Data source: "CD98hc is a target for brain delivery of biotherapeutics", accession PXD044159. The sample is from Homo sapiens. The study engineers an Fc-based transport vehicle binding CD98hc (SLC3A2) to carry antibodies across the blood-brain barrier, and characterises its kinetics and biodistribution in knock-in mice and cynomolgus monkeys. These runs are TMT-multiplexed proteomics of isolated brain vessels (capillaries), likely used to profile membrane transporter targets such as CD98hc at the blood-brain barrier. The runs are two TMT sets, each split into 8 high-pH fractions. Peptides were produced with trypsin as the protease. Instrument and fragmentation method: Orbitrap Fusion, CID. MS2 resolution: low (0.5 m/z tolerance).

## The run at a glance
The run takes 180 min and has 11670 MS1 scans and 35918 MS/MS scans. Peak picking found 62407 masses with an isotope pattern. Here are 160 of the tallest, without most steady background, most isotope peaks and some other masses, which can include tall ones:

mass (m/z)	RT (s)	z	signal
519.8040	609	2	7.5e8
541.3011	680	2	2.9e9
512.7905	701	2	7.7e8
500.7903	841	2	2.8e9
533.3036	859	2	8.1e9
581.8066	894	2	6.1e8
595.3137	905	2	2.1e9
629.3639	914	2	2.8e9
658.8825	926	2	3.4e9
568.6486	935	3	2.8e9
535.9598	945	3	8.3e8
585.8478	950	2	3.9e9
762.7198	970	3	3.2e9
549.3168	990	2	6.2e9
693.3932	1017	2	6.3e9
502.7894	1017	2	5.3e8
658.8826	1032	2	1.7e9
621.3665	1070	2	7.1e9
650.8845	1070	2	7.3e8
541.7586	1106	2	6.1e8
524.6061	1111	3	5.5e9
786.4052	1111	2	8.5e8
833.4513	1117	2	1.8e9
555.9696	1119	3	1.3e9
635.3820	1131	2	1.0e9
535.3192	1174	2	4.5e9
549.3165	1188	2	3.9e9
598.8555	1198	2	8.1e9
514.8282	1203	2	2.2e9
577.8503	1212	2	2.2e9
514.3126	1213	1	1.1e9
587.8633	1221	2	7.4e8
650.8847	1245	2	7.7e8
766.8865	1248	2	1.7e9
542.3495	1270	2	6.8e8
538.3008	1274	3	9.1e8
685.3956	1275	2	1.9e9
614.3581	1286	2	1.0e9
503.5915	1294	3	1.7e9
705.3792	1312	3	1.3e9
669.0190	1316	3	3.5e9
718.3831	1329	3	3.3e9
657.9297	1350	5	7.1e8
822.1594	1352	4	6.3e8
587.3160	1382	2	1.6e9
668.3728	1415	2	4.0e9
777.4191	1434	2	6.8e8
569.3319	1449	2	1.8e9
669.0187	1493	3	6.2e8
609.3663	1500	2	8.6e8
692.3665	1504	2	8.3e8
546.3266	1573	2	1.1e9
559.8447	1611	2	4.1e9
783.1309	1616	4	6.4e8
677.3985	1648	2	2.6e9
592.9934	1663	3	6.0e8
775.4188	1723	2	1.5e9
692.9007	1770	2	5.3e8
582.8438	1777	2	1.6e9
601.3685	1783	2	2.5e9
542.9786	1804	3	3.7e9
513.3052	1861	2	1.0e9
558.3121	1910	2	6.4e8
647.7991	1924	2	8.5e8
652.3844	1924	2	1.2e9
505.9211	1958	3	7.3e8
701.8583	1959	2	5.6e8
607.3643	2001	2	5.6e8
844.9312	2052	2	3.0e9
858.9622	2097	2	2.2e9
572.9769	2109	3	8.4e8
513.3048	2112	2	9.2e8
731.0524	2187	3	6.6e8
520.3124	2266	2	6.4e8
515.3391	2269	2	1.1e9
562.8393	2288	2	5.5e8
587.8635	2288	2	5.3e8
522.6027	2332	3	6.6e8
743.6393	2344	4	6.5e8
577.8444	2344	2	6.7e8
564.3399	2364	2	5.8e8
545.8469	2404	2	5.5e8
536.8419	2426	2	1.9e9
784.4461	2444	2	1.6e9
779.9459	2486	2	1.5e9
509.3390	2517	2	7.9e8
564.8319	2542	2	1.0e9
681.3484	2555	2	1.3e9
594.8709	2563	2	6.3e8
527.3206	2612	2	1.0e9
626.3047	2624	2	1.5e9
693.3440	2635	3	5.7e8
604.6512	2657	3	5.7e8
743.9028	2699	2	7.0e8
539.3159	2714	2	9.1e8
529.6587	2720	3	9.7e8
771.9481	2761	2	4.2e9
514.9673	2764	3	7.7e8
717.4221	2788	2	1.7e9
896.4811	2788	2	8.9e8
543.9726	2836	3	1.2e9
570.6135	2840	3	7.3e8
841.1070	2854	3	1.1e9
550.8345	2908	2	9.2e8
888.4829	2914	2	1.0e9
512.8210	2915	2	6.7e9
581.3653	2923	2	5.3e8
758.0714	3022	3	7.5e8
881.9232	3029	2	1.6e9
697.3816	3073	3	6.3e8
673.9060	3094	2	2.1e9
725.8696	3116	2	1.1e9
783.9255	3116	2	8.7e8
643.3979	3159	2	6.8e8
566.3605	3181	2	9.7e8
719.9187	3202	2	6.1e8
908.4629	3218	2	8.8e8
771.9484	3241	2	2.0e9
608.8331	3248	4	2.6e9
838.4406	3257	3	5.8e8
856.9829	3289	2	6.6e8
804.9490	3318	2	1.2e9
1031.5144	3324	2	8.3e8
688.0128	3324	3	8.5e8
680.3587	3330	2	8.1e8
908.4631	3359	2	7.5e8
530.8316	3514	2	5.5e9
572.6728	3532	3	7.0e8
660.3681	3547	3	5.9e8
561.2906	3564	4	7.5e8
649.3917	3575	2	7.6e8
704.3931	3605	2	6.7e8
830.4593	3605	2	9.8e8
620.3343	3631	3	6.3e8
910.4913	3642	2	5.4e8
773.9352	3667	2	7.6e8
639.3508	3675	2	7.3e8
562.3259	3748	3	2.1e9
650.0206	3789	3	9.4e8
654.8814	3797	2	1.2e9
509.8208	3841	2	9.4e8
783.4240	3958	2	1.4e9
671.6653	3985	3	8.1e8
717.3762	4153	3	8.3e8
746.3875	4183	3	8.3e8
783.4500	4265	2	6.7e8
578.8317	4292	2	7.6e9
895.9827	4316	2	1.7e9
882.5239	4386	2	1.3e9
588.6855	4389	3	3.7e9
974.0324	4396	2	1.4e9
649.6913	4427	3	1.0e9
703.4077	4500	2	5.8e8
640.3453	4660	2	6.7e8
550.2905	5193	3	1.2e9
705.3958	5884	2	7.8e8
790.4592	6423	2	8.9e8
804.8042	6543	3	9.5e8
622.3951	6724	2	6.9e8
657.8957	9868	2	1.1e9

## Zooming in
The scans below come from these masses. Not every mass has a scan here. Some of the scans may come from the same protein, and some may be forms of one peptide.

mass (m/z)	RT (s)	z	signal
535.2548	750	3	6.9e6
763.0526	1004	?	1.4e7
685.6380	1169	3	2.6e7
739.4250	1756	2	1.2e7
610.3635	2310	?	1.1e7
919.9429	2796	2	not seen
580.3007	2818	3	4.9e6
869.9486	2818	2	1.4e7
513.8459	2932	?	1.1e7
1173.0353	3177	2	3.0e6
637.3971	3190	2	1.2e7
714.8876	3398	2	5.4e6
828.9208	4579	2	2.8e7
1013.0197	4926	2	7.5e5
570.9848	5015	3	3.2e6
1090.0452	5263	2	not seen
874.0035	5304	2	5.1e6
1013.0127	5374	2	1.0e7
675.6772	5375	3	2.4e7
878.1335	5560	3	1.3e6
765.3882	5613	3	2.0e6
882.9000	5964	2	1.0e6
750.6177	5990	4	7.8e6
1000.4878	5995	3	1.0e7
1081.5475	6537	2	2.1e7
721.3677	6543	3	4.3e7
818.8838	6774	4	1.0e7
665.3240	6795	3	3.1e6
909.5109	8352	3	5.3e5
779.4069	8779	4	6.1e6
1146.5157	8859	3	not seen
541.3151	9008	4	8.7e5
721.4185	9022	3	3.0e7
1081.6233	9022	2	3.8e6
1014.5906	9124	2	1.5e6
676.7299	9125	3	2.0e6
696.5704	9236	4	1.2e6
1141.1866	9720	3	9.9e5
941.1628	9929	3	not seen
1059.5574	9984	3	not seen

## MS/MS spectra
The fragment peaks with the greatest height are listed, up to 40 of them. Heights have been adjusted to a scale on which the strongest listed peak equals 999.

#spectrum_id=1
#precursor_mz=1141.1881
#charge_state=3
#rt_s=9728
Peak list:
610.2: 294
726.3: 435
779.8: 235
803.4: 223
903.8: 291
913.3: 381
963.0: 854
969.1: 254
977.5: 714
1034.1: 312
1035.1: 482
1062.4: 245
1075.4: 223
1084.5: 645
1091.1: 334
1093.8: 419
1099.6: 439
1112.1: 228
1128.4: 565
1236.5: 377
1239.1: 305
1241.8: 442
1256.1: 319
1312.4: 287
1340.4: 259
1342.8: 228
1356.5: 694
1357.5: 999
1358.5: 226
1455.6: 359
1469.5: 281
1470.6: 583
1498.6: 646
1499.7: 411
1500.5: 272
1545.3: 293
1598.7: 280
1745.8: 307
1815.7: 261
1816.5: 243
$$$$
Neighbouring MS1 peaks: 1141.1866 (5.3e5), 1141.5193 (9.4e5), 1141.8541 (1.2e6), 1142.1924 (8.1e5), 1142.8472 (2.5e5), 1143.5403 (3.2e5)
Peak labels: 726.3 is y5; 903.8 is y15-H2O++; 913.3 is y15++; 1075.4 is b18-NH3++ or b18-H2O++; 1093.8 is y18++; 1236.5 is b10; 1356.5 is y11; 1469.5 is y12; 1470.6 is a12; 1498.6 is b12; 1499.7 is b12 isotope; 1815.7 is b15
Sequence: (tmt)-VGQSMNMGSDFDVFAHITNNTAEEYVC(cam)R - 90%

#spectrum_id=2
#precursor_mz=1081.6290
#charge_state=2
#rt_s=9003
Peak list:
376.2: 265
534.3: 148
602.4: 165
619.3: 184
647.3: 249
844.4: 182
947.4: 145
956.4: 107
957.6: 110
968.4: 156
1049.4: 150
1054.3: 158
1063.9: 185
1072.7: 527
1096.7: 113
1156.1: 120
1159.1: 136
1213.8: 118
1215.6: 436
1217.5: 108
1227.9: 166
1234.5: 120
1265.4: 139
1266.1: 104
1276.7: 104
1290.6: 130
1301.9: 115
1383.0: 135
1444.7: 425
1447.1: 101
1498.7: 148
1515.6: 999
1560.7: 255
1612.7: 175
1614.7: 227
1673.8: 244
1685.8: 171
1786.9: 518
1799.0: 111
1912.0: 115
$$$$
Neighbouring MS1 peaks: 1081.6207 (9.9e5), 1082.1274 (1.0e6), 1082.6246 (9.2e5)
Peak labels: 376.2 is y1; 602.4 is y3; 619.3 is a6; 647.3 is b6; 844.4 is y5; 947.4 is b9; 956.4 is y15++; 957.6 is y6; 1072.7 is parent-H2O++; 1215.6 is y8; 1290.6 is a12; 1444.7 is y10; 1498.7 is y11-NH3; 1515.6 is y11; 1560.7 is b14; 1614.7 is y12; 1673.8 is b15; 1685.8 is y13; 1786.9 is b16; 1799.0 is y14; 1912.0 is y15
Sequence: HILLAVANDEELNQLLK(tmt) - 90%

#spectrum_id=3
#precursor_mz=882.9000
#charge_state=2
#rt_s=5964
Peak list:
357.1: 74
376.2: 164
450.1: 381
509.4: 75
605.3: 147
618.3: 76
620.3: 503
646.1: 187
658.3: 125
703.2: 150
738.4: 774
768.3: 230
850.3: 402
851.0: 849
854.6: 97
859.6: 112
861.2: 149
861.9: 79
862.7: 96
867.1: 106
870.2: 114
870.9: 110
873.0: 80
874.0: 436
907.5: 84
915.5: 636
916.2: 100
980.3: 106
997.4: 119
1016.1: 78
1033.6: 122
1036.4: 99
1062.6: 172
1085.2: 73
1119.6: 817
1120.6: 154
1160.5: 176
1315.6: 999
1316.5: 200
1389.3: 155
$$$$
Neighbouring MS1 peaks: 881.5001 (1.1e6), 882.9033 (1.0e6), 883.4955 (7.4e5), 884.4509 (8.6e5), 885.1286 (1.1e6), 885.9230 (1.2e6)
Peak labels: 376.2 is y1; 450.1 is b3; 605.3 is y3; 618.3 is a5; 646.1 is b5; 658.3 is y9++; 703.2 is b6; 738.4 is y10++; 768.3 is y4; 850.3 is b7; 874.0 is parent-H2O++; 915.5 is y5; 997.4 is b8; 1062.6 is y6; 1119.6 is y7; 1120.6 is y7 isotope; 1160.5 is b9; 1315.6 is y9; 1316.5 is y9 isotope; 1389.3 is b11
Sequence: C(cam)EC(cam)PVGFFYNDK(tmt) - 99%

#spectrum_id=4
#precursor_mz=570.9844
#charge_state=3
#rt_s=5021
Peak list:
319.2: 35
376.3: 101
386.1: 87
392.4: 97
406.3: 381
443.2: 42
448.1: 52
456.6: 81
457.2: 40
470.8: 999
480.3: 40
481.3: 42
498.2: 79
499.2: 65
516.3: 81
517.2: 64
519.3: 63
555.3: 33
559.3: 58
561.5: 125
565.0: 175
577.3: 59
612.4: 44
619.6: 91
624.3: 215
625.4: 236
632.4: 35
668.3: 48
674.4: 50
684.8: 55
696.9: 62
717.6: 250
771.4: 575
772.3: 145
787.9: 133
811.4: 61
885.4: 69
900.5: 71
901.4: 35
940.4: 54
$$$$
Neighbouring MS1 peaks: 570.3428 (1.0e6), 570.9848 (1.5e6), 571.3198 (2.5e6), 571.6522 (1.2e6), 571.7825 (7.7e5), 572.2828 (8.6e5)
Peak labels: 319.2 is y3; 386.1 is y7++; 406.3 is b5++; 448.1 is y4; 470.8 is b6++; 561.5 is y5; 565.0 is parent-H2O+++; 577.3 is b3; 632.4 is b9++; 684.8 is y12++; 696.9 is b10++; 771.4 is y7; 772.3 is y7 isotope; 811.4 is b5; 900.5 is y8; 901.4 is y8 isotope; 940.4 is b6
Sequence: (tmt)-IFSPHEPILEGSR - 99%

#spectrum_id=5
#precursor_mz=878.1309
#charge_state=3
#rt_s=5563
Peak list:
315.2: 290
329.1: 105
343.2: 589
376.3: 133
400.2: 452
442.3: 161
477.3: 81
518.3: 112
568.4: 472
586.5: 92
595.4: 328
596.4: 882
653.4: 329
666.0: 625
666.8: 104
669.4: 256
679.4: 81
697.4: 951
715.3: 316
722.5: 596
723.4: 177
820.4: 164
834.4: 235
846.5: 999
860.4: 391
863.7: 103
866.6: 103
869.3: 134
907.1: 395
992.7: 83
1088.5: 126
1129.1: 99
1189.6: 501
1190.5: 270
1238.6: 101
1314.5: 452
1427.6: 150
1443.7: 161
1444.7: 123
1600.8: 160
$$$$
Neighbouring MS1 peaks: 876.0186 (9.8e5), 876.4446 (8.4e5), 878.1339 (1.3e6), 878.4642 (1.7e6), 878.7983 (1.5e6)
Peak labels: 376.3 is y1; 477.3 is y2; 586.5 is y10-H2O++; 595.4 is y10++; 666.0 is b10++; 722.5 is b11++; 820.4 is y6; 907.1 is b15++; 992.7 is b17++; 1129.1 is b20++; 1189.6 is y10; 1190.5 is y10 isotope; 1443.7 is b11; 1444.7 is b11 isotope
Sequence: (tmt)-GHFPAAYVEELPSNAGNTATK(tmt) - 90%

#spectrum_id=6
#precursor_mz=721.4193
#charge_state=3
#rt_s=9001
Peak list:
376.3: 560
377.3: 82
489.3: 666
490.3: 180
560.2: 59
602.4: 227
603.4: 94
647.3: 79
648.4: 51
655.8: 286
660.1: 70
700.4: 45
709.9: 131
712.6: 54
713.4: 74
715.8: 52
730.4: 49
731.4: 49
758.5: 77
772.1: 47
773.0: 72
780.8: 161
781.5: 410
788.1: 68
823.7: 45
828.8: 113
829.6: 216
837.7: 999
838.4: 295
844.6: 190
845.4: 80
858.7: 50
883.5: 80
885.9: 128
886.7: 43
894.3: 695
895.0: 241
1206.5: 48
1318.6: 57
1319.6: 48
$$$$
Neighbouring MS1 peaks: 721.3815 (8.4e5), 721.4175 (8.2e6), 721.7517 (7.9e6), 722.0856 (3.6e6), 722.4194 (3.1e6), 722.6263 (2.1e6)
Same neutral mass as scan 2, in a different charge state and at about the same time. The peaks in common include that scan's b6, y1, y3 and y5.
Peak labels: 376.3 is y1; 377.3 is y1 isotope; 489.3 is y2; 490.3 is y2 isotope; 602.4 is y3; 647.3 is b6; 660.1 is b12++; 700.4 is b7-H2O; 713.4 is y4-NH3; 730.4 is y4; 758.5 is y11++; 780.8 is b14++; 828.8 is b15-H2O++ or b15-NH3++; 837.7 is b15++; 844.6 is y5; 894.3 is b16++; 1318.6 is b12; 1319.6 is b12 isotope
Sequence: HILLAVANDEELNQLLK(tmt) - 90%

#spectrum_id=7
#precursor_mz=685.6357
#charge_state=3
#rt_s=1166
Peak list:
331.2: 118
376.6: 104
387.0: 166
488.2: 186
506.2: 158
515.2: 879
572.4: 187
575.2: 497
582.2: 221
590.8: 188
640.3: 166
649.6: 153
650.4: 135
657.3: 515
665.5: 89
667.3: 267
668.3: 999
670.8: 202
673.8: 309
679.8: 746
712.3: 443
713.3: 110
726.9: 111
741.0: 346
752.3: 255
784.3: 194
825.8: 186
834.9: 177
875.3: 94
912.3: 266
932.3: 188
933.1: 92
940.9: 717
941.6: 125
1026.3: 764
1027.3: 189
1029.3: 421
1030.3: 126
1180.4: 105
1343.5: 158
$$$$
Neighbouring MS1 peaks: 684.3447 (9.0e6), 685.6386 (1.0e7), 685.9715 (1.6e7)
Peak labels: 387.0 is y3; 488.2 is y4; 506.2 is y9-H2O++ or y13-H2O+++; 515.2 is y9++; 572.4 is y10++; 575.2 is y5; 590.8 is b8++; 679.8 is parent-H2O+++; 712.3 is y6; 713.3 is y6 isotope; 741.0 is b10++; 752.3 is b4; 784.3 is b11++; 825.8 is b12-H2O++; 834.9 is b12++; 875.3 is y7; 912.3 is b5; 932.3 is y8; 940.9 is b14++; 1026.3 is b6; 1027.3 is b6 isotope; 1029.3 is y9; 1030.3 is y9 isotope; 1180.4 is b8; 1343.5 is b9
Sequence: (tmt)-YQC(cam)AC(cam)NPGYHSTPDR - 99%

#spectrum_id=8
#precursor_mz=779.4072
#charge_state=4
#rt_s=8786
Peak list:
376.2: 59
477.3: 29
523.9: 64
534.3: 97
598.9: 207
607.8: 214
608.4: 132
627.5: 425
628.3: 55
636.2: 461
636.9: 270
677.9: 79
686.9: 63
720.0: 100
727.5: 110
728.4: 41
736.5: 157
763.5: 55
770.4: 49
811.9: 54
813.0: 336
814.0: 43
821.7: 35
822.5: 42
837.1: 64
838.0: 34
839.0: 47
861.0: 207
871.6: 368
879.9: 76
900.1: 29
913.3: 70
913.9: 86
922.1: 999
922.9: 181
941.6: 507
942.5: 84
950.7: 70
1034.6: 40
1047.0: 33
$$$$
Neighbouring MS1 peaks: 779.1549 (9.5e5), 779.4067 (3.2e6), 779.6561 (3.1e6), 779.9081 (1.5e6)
Peak labels: 376.2 is y1; 477.3 is y2; 523.9 is y8++; 534.3 is y3; 607.8 is y10++; 608.4 is a3; 636.2 is b3; 686.9 is y12++; 727.5 is y13-H2O++; 736.5 is y13++; 813.0 is b13-H2O++; 871.6 is b14++; 922.1 is b15++; 941.6 is b16-H2O++; 950.7 is b16++; 1034.6 is b18++
Sequence: (tmt)-NYEASVDSLTFSVVTGPAPSQEAGTK(tmt) isolated at M+1 - 90%

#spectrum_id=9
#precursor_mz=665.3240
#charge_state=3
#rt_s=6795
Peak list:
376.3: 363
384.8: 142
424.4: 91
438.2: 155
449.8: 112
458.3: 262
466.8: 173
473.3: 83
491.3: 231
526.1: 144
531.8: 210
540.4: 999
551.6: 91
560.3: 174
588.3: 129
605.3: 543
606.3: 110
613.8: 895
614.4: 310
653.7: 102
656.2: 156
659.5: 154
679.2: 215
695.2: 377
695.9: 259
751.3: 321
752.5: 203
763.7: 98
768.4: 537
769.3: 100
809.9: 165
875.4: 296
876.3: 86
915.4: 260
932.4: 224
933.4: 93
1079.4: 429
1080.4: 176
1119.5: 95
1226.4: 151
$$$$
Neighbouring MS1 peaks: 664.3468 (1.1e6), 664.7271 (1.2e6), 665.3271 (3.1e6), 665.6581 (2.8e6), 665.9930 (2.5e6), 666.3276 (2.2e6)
Relative to scan 3, the neutral mass is about 229.16 Da heavier. Recurring here: that scan's y1, y3, y4, y5 and y7. Moved by the same mass: scan 3's b3 to 679.2, b5 to 875.4, b6 to 932.4, b7 to 1079.4, b8 to 1226.4.
Peak labels: 376.3 is y1; 384.8 is y4++; 466.8 is b6++; 473.3 is y2-H2O; 491.3 is y2; 531.8 is y6++; 540.4 is b7++; 560.3 is y7++; 588.3 is y3-NH3; 605.3 is y3; 606.3 is y3 isotope; 613.8 is b8++; 659.5 is parent-H2O+++; 679.2 is b3; 695.2 is b9++; 751.3 is y4-NH3; 768.4 is y4; 769.3 is y4 isotope; 809.9 is b11++; 875.4 is b5; 876.3 is b5 isotope; 915.4 is y5; 932.4 is b6; 933.4 is b6 isotope; 1079.4 is b7; 1080.4 is b7 isotope; 1119.5 is y7; 1226.4 is b8
Sequence: (tmt)-C(cam)EC(cam)PVGFFYNDK(tmt) - 99%

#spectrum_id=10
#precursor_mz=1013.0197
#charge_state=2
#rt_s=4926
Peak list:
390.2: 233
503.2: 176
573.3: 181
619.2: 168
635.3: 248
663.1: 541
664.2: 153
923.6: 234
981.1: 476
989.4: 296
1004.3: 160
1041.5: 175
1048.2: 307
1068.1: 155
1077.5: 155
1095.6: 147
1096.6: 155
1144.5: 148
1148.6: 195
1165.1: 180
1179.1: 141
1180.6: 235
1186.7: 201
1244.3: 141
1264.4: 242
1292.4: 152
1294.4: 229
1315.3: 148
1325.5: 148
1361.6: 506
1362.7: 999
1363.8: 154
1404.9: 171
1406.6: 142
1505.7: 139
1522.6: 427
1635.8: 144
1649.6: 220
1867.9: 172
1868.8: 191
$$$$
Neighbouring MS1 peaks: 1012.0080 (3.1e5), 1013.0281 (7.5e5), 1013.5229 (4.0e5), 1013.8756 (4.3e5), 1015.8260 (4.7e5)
Peak labels: 390.2 is b1; 503.2 is b2; 619.2 is y3; 635.3 is a3; 663.1 is b3; 664.2 is b3 isotope; 1077.5 is b7; 1362.7 is y10; 1363.8 is y10 isotope; 1406.6 is b10; 1522.6 is y11; 1635.8 is y12; 1649.6 is b12
Sequence: (tmt)-C(cam)IC(cam)PPGYSLQ(deam)NEK(tmt) - 60% / (tmt)-C(cam)IC(cam)PPGYSLQNEK(tmt) isolated at M+1 - 20%
Deamidation and a 13C precursor both add about 1 Da.

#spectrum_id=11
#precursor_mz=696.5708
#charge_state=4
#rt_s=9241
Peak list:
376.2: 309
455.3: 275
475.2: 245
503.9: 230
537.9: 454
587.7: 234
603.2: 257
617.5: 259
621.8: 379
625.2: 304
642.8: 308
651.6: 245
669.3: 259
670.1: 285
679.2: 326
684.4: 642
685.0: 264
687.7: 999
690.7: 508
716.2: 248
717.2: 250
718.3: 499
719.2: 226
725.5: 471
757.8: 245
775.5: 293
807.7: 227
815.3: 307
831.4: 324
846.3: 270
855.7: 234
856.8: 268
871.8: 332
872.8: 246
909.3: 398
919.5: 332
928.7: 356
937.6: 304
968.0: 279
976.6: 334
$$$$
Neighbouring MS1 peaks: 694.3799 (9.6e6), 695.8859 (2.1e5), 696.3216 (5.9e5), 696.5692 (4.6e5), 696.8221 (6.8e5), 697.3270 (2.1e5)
Peak labels: 455.3 is y7++; 603.2 is b3; 718.3 is b4; 719.2 is b4 isotope; 725.5 is y12++; 815.3 is b12-H2O++; 831.4 is b5; 871.8 is b13-H2O++; 909.3 is y7; 919.5 is y15++; 928.7 is b14-H2O++; 937.6 is b14++; 976.6 is y16++
Sequence: (tmt)-NC(cam)VDINEC(cam)VLNSLLC(cam)DNGQC(cam)R isolated at M+1 - 90%

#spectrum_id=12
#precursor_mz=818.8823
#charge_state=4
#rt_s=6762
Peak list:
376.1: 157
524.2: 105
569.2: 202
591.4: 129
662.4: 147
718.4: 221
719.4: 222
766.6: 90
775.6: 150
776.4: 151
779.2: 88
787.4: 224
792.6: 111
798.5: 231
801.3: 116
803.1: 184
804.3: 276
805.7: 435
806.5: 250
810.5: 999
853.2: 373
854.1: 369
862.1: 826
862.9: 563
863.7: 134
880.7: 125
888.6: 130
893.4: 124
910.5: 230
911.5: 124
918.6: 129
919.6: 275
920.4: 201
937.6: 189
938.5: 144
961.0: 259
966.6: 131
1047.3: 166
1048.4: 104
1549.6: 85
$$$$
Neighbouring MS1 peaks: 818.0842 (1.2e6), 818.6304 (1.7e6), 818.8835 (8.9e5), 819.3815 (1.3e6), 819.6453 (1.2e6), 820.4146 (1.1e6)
Peak labels: 376.1 is y1; 524.2 is b7++; 591.4 is y3; 718.4 is b10++; 804.3 is b5; 853.2 is y13-H2O++ or y13-NH3++; 862.1 is y13++; 918.6 is y14++ or b6; 937.6 is b14++; 1047.3 is b7; 1048.4 is b7 isotope; 1549.6 is b11
Sequence: (tmt)-TC(cam)VDVNEC(cam)DLNPNIC(cam)LSGTC(cam)ENTK(tmt) isolated at M+1 - 80%

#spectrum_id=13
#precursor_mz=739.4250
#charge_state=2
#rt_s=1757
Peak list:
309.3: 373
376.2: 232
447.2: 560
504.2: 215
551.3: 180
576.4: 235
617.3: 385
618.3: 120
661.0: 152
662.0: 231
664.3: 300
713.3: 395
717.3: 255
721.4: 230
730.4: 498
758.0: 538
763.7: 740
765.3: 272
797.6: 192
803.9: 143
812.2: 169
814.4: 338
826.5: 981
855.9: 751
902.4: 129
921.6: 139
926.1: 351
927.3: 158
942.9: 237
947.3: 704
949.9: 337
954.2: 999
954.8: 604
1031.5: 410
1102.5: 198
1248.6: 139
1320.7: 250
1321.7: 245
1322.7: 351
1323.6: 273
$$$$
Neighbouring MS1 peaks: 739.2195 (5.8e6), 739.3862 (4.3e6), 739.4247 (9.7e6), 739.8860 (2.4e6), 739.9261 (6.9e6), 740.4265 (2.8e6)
Peak labels: 376.2 is y1; 447.2 is y2; 551.3 is b3; 576.4 is y3; 664.3 is b4; 713.3 is y4; 730.4 is parent-H2O++; 765.3 is b5; 814.4 is y5; 902.4 is b6; 1031.5 is b7; 1102.5 is b8
Sequence: (tmt)-GTYLTHEAK(tmt) - 99%

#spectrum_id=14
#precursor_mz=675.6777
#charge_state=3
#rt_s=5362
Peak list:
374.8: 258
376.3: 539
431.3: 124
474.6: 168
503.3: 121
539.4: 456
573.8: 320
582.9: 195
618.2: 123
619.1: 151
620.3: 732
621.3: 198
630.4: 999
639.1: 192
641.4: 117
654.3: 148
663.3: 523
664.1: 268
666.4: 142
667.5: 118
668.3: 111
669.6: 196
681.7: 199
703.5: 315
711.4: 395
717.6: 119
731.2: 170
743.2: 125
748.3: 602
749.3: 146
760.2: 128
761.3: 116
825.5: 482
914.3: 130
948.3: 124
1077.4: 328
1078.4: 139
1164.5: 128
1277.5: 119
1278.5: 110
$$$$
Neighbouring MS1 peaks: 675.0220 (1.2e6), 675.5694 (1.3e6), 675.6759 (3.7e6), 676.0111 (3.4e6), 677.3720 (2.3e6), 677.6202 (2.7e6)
Peak labels: 374.8 is y4++; 376.3 is y1; 431.3 is y5++; 474.6 is y6++; 503.3 is b2; 539.4 is b7++; 573.8 is b8-H2O++; 582.9 is b8++; 620.3 is y3; 621.3 is y3 isotope; 630.4 is b9-H2O++; 639.1 is b9++; 663.3 is b3; 669.6 is parent-H2O+++; 681.7 is y10++; 703.5 is b10++; 731.2 is y4-NH3; 748.3 is y4; 749.3 is y4 isotope; 760.2 is b4; 825.5 is b12++; 914.3 is b6; 948.3 is y6; 1077.4 is b7; 1078.4 is b7 isotope; 1164.5 is b8; 1277.5 is b9; 1278.5 is b9 isotope
Sequence: (tmt)-C(cam)IC(cam)PPGYSLQN(deam)EK(tmt) - 90% / (tmt)-C(cam)IC(cam)PPGYSLQ(deam)NEK(tmt) - 5%
Too few site-determining ions to place the modification firmly.

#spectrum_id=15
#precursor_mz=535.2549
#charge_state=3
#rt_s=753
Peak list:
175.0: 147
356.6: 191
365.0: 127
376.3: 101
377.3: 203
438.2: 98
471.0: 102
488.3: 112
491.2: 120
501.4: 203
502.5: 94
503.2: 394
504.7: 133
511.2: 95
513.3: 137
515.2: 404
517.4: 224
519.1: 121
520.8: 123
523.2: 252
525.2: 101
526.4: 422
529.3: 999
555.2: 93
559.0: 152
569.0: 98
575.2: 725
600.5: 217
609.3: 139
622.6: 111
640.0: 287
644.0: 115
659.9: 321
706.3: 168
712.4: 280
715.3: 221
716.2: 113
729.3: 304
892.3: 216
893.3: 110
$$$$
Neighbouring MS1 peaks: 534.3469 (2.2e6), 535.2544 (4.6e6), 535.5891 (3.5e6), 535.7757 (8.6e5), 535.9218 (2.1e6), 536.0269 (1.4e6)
Compared with scan 7, this peptide measures about 451.14 Da lighter. The peaks in common include that scan's y4. Shifted by that mass, divided by the ion's charge: that scan's b8 to 729.3 (b5 here), b9 to 892.3 (b6 here), b11++ to 559.0 (b8++ here), b12++ to 609.3 (b9++ here), b14++ to 715.3 (b11++ here).
Peak labels: 175.0 is y1; 356.6 is y6++; 488.3 is y4; 515.2 is y9++ or b7++; 529.3 is parent-H2O+++; 559.0 is b8++; 575.2 is y5 or b3; 609.3 is b9++; 706.3 is b11-H2O++; 715.3 is b11++; 729.3 is b5; 892.3 is b6; 893.3 is b6 isotope
Sequence: (tmt)-AC(cam)NPGYHSTPDR - 99%

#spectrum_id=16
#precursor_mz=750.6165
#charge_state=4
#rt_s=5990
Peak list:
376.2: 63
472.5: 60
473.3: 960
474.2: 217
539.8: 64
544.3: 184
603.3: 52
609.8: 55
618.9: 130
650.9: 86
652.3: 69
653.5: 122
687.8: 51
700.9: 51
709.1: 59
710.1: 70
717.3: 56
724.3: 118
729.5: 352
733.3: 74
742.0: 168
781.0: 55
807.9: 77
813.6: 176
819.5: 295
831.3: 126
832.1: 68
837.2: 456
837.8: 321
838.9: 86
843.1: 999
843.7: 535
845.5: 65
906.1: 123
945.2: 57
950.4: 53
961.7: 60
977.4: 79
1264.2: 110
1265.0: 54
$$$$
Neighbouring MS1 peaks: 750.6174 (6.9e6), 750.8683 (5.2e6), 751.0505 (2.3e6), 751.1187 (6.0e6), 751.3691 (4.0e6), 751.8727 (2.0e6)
Peak labels: 376.2 is y1; 473.3 is y2; 474.2 is y2 isotope; 544.3 is y3; 618.9 is b10++; 652.3 is b4; 653.5 is b11-H2O++; 733.3 is b12-H2O++; 906.1 is b15++; 961.7 is y15++; 977.4 is b7; 1264.2 is b21++
Sequence: (tmt)-TGYTPDITGTSC(cam)VDLNEC(cam)NQAPK(tmt) - 90%

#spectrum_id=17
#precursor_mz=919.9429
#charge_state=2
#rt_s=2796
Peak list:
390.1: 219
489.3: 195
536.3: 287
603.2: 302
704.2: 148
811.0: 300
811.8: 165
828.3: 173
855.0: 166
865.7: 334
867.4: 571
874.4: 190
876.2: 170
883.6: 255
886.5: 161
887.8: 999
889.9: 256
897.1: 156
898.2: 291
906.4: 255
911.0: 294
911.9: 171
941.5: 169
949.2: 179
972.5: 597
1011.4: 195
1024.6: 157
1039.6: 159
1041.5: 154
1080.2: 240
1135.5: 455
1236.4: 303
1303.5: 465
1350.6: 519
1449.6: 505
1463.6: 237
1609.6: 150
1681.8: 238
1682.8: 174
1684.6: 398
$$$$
Peak labels: 390.1 is b1; 489.3 is b2; 536.3 is y2; 603.2 is b3; 704.2 is b4; 828.3 is y4; 867.4 is b5; 906.4 is b6-H2O; 911.0 is parent-H2O++; 972.5 is y6; 1011.4 is b7; 1135.5 is y7; 1236.4 is y8; 1303.5 is b9; 1350.6 is y9; 1449.6 is y10; 1463.6 is b10
Sequence: (tmt)-C(cam)VNTYGSYEC(cam)K(tmt) - 99%

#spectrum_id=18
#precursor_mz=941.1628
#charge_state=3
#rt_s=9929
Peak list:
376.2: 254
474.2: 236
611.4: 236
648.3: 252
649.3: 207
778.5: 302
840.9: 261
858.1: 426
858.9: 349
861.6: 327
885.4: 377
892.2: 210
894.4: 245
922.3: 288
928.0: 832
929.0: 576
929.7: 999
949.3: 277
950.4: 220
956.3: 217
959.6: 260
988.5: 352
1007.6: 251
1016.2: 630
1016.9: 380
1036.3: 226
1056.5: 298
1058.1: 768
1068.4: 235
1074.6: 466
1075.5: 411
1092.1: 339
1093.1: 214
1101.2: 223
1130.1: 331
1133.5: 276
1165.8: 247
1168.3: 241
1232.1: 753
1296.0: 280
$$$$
Peak labels: 474.2 is y4; 648.3 is b4; 778.5 is b13++; 892.2 is y8; 928.0 is b16-H2O++; 949.3 is y9; 1016.2 is b18++; 1036.3 is y10; 1056.5 is b8-H2O; 1074.6 is b8; 1101.2 is b20-H2O++; 1165.8 is b21-H2O++; 1296.0 is b23++
Sequence: (tmt)-ATVFPETVPSLALETSGTTSELEGR - 90%

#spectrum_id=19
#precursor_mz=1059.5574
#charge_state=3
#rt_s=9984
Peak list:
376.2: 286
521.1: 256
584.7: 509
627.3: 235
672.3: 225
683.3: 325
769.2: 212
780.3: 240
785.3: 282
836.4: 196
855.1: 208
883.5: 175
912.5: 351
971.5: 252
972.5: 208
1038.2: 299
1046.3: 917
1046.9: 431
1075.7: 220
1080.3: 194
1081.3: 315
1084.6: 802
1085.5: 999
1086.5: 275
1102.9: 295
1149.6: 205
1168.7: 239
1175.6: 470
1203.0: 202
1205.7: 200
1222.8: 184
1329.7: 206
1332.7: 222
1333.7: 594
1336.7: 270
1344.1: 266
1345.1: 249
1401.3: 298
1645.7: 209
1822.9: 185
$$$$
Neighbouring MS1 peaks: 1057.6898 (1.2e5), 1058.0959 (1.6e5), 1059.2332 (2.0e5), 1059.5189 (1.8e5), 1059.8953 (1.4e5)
Peak labels: 376.2 is y1; 584.7 is y8++; 672.3 is b4; 683.3 is y4; 883.5 is y15++; 971.5 is b7; 1046.3 is y19++; 1084.6 is b8; 1102.9 is y20++; 1149.6 is y8-H2O; 1344.1 is b25++
Sequence: (tmt)-EVVDEGLIPGDGLGAAGLDSSFYGHLK(tmt) isolated at M+2 - 90%

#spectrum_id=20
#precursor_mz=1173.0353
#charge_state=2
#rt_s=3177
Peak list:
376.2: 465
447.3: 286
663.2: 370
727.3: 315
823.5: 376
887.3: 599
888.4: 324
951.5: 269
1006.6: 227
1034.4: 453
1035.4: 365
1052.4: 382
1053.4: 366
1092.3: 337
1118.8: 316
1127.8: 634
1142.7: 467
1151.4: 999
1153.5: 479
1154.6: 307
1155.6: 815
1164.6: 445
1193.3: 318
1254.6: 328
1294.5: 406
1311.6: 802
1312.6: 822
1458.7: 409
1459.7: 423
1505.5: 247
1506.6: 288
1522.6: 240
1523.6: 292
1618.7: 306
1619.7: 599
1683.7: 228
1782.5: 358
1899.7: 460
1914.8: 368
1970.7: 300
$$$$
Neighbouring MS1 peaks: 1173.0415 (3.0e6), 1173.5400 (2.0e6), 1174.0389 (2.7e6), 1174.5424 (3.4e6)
Peak labels: 376.2 is y1; 1312.6 is b11-H2O; 1505.5 is y12; 1506.6 is y12 isotope
Sequence: (tmt)-SDSGTYGC(cam)TATSNMGSYK(tmt) - 60%

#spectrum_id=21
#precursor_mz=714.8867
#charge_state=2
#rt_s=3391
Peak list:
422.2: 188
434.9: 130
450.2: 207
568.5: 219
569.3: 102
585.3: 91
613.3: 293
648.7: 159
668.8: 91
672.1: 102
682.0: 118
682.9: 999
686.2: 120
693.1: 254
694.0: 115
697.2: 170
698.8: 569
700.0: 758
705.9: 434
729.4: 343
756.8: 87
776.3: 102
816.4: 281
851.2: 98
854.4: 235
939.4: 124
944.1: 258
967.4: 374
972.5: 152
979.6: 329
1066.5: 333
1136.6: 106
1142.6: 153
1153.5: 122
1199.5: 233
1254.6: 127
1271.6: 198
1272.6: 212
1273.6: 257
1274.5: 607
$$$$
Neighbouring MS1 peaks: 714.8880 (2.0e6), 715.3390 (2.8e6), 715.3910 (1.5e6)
Peak labels: 422.2 is a2; 450.2 is b2; 585.3 is a3; 613.3 is b3; 705.9 is parent-H2O++; 729.4 is y7; 816.4 is y8; 854.4 is b6; 967.4 is b7; 979.6 is y9; 1066.5 is b8; 1142.6 is y10; 1153.5 is b9; 1254.6 is b10
Sequence: (tmt)-GYYSPGIVSTR - 99%

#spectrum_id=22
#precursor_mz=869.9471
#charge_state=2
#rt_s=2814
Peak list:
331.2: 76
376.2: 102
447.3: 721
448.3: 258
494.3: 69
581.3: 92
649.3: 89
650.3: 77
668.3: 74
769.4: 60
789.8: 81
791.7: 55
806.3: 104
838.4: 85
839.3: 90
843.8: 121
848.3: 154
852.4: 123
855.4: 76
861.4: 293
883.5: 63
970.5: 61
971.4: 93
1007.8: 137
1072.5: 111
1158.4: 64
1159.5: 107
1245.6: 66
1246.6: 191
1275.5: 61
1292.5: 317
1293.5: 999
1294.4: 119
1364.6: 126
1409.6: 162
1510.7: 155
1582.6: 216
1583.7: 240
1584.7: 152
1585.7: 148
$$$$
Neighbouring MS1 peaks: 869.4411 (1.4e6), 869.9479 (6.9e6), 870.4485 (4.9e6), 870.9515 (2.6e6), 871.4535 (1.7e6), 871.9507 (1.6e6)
Peak labels: 331.2 is b1; 376.2 is y1; 447.3 is y2; 448.3 is y2 isotope; 494.3 is b2; 581.3 is b3; 649.3 is y4; 668.3 is b4; 769.4 is b5; 838.4 is b6-H2O; 883.5 is y6; 970.5 is y7; 1072.5 is b8-H2O; 1158.4 is y9; 1159.5 is b9-H2O; 1245.6 is y10; 1275.5 is b10-NH3; 1292.5 is b10
Sequence: (tmt)-TYSSTSSFSDAK(tmt) - 99%

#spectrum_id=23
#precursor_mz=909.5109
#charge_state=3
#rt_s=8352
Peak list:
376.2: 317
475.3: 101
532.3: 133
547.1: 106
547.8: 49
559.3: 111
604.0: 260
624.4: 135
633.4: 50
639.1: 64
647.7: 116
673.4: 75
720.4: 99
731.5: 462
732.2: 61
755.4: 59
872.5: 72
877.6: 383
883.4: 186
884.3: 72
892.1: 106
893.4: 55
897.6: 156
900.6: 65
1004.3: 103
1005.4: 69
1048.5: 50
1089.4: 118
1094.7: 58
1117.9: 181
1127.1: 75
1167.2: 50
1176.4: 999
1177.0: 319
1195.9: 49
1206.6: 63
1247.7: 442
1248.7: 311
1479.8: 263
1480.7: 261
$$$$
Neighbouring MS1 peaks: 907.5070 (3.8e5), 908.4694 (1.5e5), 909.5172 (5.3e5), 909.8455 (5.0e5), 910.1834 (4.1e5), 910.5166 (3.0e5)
Peak labels: 376.2 is y1; 475.3 is y2; 532.3 is y3; 559.3 is b3; 604.0 is b9++; 624.4 is y10++; 633.4 is y4; 720.4 is y5; 731.5 is b12-H2O++; 755.4 is b5; 883.4 is b6; 884.3 is b6 isotope; 1004.3 is b17++; 1167.2 is b21-H2O++; 1176.4 is b21++; 1206.6 is b9; 1247.7 is y10; 1248.7 is y10 isotope; 1479.8 is b12; 1480.7 is b12 isotope
Sequence: (tmt)-EEAPVQPILSSVPTTEVSTGVK(tmt) - 99%

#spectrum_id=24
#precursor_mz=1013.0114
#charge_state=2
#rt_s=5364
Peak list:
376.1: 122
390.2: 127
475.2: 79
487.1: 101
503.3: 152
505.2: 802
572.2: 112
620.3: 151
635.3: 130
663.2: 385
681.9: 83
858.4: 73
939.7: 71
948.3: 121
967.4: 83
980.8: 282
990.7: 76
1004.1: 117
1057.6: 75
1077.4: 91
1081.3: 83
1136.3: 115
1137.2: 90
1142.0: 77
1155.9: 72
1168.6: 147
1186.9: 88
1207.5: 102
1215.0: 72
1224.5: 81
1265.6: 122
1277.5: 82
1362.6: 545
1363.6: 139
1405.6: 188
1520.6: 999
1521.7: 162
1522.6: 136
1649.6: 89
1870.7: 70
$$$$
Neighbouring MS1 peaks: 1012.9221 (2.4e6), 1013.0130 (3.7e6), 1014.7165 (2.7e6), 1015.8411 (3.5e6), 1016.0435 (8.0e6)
Same neutral mass as scan 14, in a different charge state and at about the same time. Recurring here: scan 14's b2, b3, b7, b9, y1, y3, y6 and y10++.
Peak labels: 376.1 is y1; 390.2 is b1; 475.2 is a2; 503.3 is b2; 505.2 is y2; 620.3 is y3; 635.3 is a3; 663.2 is b3; 681.9 is y10++; 948.3 is y6; 1004.1 is parent-H2O++; 1077.4 is b7; 1168.6 is y8; 1265.6 is y9; 1277.5 is b9; 1362.6 is y10; 1363.6 is y10 isotope; 1405.6 is b10; 1520.6 is b11; 1521.7 is b11 isotope; 1522.6 is y11; 1649.6 is b12
Sequence: (tmt)-C(cam)IC(cam)PPGYSLQN(deam)EK(tmt) - 99%

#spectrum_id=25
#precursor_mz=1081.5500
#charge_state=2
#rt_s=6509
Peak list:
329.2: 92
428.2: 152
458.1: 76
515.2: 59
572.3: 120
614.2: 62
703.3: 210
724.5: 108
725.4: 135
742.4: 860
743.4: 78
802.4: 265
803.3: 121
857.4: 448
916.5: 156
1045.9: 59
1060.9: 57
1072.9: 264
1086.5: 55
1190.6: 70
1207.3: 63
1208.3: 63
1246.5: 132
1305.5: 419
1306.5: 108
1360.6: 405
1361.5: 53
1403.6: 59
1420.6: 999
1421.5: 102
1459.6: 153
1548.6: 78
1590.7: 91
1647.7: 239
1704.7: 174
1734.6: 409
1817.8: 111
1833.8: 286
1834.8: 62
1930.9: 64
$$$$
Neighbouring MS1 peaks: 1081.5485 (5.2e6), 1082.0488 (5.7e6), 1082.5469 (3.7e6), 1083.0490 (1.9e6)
Peak labels: 329.2 is b1; 428.2 is b2; 458.1 is y4; 515.2 is b3; 572.3 is b4; 703.3 is b5; 724.5 is y7-H2O; 725.4 is y7-NH3; 742.4 is y7; 743.4 is y7 isotope; 802.4 is b6; 803.3 is b6 isotope; 857.4 is y8; 916.5 is b7; 1086.5 is y10; 1190.6 is b9; 1246.5 is y11; 1305.5 is b10; 1306.5 is b10 isotope; 1360.6 is y12; 1361.5 is y12 isotope; 1403.6 is b11-NH3; 1420.6 is b11; 1421.5 is b11 isotope; 1459.6 is y13; 1548.6 is b12; 1590.7 is y14; 1647.7 is y15; 1704.7 is b14; 1734.6 is y16; 1817.8 is b15; 1833.8 is y17; 1834.8 is y17 isotope; 1930.9 is b16
Sequence: (tmt)-VVSGMVNC(cam)NDDQGVLLGR - 99%

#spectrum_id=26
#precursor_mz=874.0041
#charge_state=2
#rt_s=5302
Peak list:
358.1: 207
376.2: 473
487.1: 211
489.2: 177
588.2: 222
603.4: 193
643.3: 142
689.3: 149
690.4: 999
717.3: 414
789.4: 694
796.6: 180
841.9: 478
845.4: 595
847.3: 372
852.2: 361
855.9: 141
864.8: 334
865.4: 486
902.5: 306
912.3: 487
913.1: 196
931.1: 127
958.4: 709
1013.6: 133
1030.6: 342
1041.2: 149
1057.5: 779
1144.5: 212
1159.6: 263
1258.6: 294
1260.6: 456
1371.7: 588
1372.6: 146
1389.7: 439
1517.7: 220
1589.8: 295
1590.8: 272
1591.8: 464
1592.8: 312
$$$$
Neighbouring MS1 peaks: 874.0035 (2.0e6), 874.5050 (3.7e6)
Peak labels: 358.1 is b1; 376.2 is y1; 487.1 is b2; 489.2 is y2; 588.2 is b3; 603.4 is y3; 689.3 is a4; 690.4 is y4; 717.3 is b4; 789.4 is y5; 845.4 is b5; 865.4 is parent-H2O++; 902.5 is y6; 958.4 is b6; 1013.6 is y7-NH3; 1030.6 is y7; 1057.5 is b7; 1144.5 is b8; 1159.6 is y8; 1258.6 is b9; 1260.6 is y9; 1371.7 is b10; 1389.7 is y10
Sequence: (tmt)-QETEQLVSNLK(tmt) - 99%

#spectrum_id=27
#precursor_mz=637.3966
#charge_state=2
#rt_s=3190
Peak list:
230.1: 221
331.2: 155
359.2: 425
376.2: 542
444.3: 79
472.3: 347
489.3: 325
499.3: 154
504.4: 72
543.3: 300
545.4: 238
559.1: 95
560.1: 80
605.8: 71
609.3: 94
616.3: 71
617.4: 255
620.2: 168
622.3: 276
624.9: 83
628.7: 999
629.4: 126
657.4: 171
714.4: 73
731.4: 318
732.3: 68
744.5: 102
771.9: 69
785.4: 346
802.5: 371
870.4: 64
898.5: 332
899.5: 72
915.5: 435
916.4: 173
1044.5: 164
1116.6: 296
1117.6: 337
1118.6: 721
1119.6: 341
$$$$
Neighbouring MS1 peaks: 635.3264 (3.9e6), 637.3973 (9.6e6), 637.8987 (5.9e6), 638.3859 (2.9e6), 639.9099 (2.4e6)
Peak labels: 331.2 is a1; 359.2 is b1; 376.2 is y1; 444.3 is a2; 472.3 is b2; 489.3 is y2; 543.3 is b3; 617.4 is y3; 628.7 is parent-H2O++; 657.4 is b4; 714.4 is y4-NH3; 731.4 is y4; 732.3 is y4 isotope; 785.4 is b5; 802.5 is y5; 870.4 is a6; 898.5 is b6; 899.5 is b6 isotope; 915.5 is y6; 916.4 is y6 isotope
Sequence: (tmt)-ELANQLK(tmt) - 99%

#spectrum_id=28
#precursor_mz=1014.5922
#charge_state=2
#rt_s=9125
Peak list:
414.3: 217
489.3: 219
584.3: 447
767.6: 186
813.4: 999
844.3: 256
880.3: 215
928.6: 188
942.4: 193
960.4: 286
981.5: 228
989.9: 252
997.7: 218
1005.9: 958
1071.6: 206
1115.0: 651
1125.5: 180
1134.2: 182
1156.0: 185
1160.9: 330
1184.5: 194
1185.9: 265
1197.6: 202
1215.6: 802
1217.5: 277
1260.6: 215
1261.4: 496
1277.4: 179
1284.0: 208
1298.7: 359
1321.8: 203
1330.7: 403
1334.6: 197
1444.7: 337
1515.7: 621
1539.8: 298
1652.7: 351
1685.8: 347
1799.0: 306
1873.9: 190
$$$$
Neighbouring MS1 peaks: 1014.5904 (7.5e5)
Relative to scan 6, this peptide measures about 134.07 Da lighter. Recurring here: that scan's y2 and y5. Moved by the same mass: scan 6's b12 to 1184.5 (b9 here).
Peak labels: 414.3 is b2; 489.3 is y2; 584.3 is b4; 813.4 is b6; 844.3 is y5; 942.4 is b7; 1005.9 is parent-H2O++; 1071.6 is b8; 1184.5 is b9; 1197.6 is y8-H2O; 1215.6 is y8; 1298.7 is b10; 1330.7 is y9; 1444.7 is y10; 1515.7 is y11; 1539.8 is b12; 1652.7 is b13; 1685.8 is y13
Sequence: (tmt)-LAVANDEELNQLLK(tmt) - 99%

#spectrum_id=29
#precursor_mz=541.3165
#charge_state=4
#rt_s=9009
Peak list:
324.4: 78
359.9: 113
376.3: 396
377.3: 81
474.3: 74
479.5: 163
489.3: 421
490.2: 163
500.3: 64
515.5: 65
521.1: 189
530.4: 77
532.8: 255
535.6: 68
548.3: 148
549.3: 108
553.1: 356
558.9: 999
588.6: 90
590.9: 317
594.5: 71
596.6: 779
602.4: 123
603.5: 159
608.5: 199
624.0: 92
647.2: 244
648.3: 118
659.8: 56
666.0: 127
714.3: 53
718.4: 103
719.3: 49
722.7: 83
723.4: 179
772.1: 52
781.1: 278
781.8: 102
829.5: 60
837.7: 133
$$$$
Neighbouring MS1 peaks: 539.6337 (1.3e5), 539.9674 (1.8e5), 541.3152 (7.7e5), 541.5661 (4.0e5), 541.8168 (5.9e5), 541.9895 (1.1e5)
The same neutral mass as scan 6, in a different charge state and at about the same time. The peaks in common include scan 6's b6, b12++, b14++, y1, y2 and y3.
Peak labels: 324.4 is b6++; 359.9 is b7++; 376.3 is y1; 377.3 is y1 isotope; 474.3 is b9++; 479.5 is y6++; 489.3 is y2; 490.2 is y2 isotope; 548.3 is b5; 602.4 is y3; 603.5 is b11++; 608.5 is y8++; 647.2 is b6; 648.3 is b6 isotope; 659.8 is b12++; 666.0 is y9++; 718.4 is b7; 719.3 is b7 isotope; 723.4 is y10++; 781.1 is b14++
Sequence: HILLAVANDEELNQLLK(tmt) - 99%

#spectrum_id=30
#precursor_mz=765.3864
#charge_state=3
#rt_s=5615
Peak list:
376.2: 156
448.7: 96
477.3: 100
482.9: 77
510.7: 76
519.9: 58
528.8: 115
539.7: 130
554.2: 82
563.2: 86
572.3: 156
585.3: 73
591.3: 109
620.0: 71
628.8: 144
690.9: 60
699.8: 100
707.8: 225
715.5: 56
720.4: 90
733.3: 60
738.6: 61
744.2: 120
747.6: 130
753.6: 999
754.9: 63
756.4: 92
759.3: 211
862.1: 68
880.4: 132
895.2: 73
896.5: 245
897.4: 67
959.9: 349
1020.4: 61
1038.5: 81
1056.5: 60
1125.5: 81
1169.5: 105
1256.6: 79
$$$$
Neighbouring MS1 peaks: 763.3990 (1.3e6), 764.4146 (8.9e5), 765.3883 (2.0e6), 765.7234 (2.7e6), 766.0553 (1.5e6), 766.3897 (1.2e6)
Peak labels: 376.2 is y1; 477.3 is y2; 519.9 is y7++; 528.8 is b7++; 554.2 is b3-H2O or y8-H2O++; 563.2 is y8++; 572.3 is b3; 585.3 is b8++; 591.3 is y3; 628.8 is b9++; 690.9 is y10-H2O++; 699.8 is y10++; 707.8 is b11++; 720.4 is y4; 756.4 is y11++; 862.1 is y13++; 880.4 is y5; 896.5 is b6; 897.4 is b6 isotope; 959.9 is b15++; 1020.4 is y7-H2O; 1038.5 is y7; 1056.5 is b7; 1125.5 is y8; 1169.5 is b8; 1256.6 is b9
Sequence: (tmt)-DLNPNIC(cam)LSGTC(cam)ENTK(tmt) - 99%

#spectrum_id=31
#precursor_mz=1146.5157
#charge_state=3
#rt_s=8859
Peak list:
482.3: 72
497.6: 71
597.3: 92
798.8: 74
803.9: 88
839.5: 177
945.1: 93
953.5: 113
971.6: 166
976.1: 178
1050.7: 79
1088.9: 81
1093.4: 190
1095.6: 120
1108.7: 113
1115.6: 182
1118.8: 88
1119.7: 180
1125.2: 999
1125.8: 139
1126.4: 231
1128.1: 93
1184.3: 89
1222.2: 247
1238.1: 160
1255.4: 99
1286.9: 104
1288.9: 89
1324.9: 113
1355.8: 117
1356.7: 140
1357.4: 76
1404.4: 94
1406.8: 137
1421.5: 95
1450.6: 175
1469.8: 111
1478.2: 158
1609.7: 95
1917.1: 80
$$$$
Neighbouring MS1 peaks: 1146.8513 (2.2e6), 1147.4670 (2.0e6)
Relative to scan 1, this peptide measures about 15.98 Da heavier. The peaks in common include that scan's y11, y12 and y18++.
Peak labels: 597.3 is y4; 803.9 is y13++; 839.5 is y14++; 953.5 is y16-H2O++; 1050.7 is b8; 1093.4 is y18++; 1119.7 is b9-H2O; 1255.4 is y10; 1288.9 is y22++; 1356.7 is y11; 1421.5 is b24++; 1469.8 is y12
Sequence: (tmt)-VGQSM(ox)NMGSDFDVFAHITNNTAEEYVC(cam)R - 60% / (tmt)-VGQSMNM(ox)GSDFDVFAHITNNTAEEYVC(cam)R - 30%
Too few site-determining ions to place the modification firmly.

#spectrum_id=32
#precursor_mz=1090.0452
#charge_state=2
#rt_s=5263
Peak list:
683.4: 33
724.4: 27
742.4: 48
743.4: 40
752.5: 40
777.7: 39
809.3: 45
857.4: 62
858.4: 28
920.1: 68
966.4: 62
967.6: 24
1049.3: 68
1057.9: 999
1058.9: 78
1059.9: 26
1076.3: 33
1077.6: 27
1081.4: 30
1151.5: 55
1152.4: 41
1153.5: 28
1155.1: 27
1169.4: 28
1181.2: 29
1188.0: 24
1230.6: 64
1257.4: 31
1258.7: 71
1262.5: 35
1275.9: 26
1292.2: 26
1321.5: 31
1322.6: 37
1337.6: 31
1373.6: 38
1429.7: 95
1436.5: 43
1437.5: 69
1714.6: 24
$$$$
Peak labels: 724.4 is y7-H2O; 742.4 is y7; 857.4 is y8; 858.4 is y8 isotope; 1321.5 is b10; 1436.5 is b11
Sequence: (tmt)-VVSGM(ox)VNC(cam)NDDQGVLLGR isolated at M+1 - 30%

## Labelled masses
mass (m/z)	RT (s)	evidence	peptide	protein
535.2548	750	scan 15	(tmt)-AC(cam)NPGYHSTPDR	FBN1
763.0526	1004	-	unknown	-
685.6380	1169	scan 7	(tmt)-YQC(cam)AC(cam)NPGYHSTPDR	FBN1
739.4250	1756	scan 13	(tmt)-GTYLTHEAK(tmt)	CADM3
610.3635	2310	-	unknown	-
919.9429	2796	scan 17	(tmt)-C(cam)VNTYGSYEC(cam)K(tmt)	FBN1
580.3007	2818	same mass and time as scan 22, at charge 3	(tmt)-TYSSTSSFSDAK(tmt)	NOSTRIN
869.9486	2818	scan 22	(tmt)-TYSSTSSFSDAK(tmt)	NOSTRIN
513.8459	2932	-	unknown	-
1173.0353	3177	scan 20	(tmt)-SDSGTYGC(cam)TATSNMGSYK(tmt) (uncertain)	CADM3, if the peptide is right
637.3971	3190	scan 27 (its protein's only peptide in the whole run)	(tmt)-ELANQLK(tmt)	SLC14A1 (rests on one peptide)
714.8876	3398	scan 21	(tmt)-GYYSPGIVSTR	GTF3C1
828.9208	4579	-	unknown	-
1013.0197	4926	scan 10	(tmt)-C(cam)IC(cam)PPGYSLQ(deam)NEK(tmt) (uncertain)	FBN1, if the peptide is right
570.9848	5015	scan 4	(tmt)-IFSPHEPILEGSR	ADARB1
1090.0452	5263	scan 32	(tmt)-VVSGM(ox)VNC(cam)NDDQGVLLGR isolated at M+1 (only a guess)	TGM2, if the peptide is right
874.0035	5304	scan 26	(tmt)-QETEQLVSNLK(tmt)	MYO5A
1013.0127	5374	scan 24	(tmt)-C(cam)IC(cam)PPGYSLQN(deam)EK(tmt)	FBN1
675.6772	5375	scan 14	(tmt)-C(cam)IC(cam)PPGYSLQN(deam)EK(tmt) (site uncertain)	FBN1
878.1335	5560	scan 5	(tmt)-GHFPAAYVEELPSNAGNTATK(tmt)	NOSTRIN
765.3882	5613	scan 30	(tmt)-DLNPNIC(cam)LSGTC(cam)ENTK(tmt)	FBN1
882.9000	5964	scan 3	C(cam)EC(cam)PVGFFYNDK(tmt)	FBN1
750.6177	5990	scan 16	(tmt)-TGYTPDITGTSC(cam)VDLNEC(cam)NQAPK(tmt)	FBN1
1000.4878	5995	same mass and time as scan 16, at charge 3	(tmt)-TGYTPDITGTSC(cam)VDLNEC(cam)NQAPK(tmt)	FBN1
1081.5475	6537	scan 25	(tmt)-VVSGMVNC(cam)NDDQGVLLGR	TGM2
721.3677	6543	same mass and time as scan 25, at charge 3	(tmt)-VVSGMVNC(cam)NDDQGVLLGR	TGM2
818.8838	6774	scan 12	(tmt)-TC(cam)VDVNEC(cam)DLNPNIC(cam)LSGTC(cam)ENTK(tmt) isolated at M+1 (uncertain)	FBN1, if the peptide is right
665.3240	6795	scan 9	(tmt)-C(cam)EC(cam)PVGFFYNDK(tmt)	FBN1
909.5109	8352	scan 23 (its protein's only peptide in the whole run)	(tmt)-EEAPVQPILSSVPTTEVSTGVK(tmt)	NSD3 (rests on one peptide)
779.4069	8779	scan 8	(tmt)-NYEASVDSLTFSVVTGPAPSQEAGTK(tmt) isolated at M+1	TGM2
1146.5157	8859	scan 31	(tmt)-VGQSM(ox)NMGSDFDVFAHITNNTAEEYVC(cam)R (site uncertain)	TGM2
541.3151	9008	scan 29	HILLAVANDEELNQLLK(tmt)	MACROH2A1 (or a close relative)
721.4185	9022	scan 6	HILLAVANDEELNQLLK(tmt)	MACROH2A1 (or a close relative)
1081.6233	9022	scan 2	HILLAVANDEELNQLLK(tmt)	MACROH2A1 (or a close relative)
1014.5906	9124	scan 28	(tmt)-LAVANDEELNQLLK(tmt)	MACROH2A1 (or a close relative)
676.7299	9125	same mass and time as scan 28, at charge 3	(tmt)-LAVANDEELNQLLK(tmt)	MACROH2A1 (or a close relative)
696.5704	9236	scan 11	(tmt)-NC(cam)VDINEC(cam)VLNSLLC(cam)DNGQC(cam)R isolated at M+1	FBN1
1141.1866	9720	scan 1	(tmt)-VGQSMNMGSDFDVFAHITNNTAEEYVC(cam)R	TGM2
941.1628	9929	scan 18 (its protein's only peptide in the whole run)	(tmt)-ATVFPETVPSLALETSGTTSELEGR	BLTP2 (rests on one peptide)
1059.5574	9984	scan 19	(tmt)-EVVDEGLIPGDGLGAAGLDSSFYGHLK(tmt) isolated at M+2	GTF3C1

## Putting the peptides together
- Scans 1, 8, 25 and 31: 3 peptides of Protein-glutamine gamma-glutamyltransferase 2 (TGM2, P21980). These scans cover residues 49-74, 223-240 and 479-506 of its 687 residues. Scan 32 may belong here too.
- Scans 2, 6, 28 and 29: 2 peptides of Core histone macro-H2A.1 (MACROH2A1, O75367). These scans cover residues 80-96 of its 369 residues. Each could also come from a close relative.
- Scans 3, 7, 9, 11, 14, 15, 16, 17, 24 and 30: 8 peptides of Fibrillin-1 (FBN1, P35555). These scans cover residues 762-782, 1178-1192, 1285-1300, 1791-1802, 1998-2010, 2221-2231 and 2431-2453 of its 2871 residues. Scans 10 and 12 may belong here too.
- Scans 5 and 22: 2 peptides of Nostrin (NOSTRIN, Q8IVI9). These scans cover residues 329-340 and 485-505 of its 506 residues.
- Scans 19 and 21: 2 peptides of General transcription factor 3C polypeptide 1 (GTF3C1, Q12789). These scans cover residues 1102-1128 and 1650-1660 of its 2109 residues.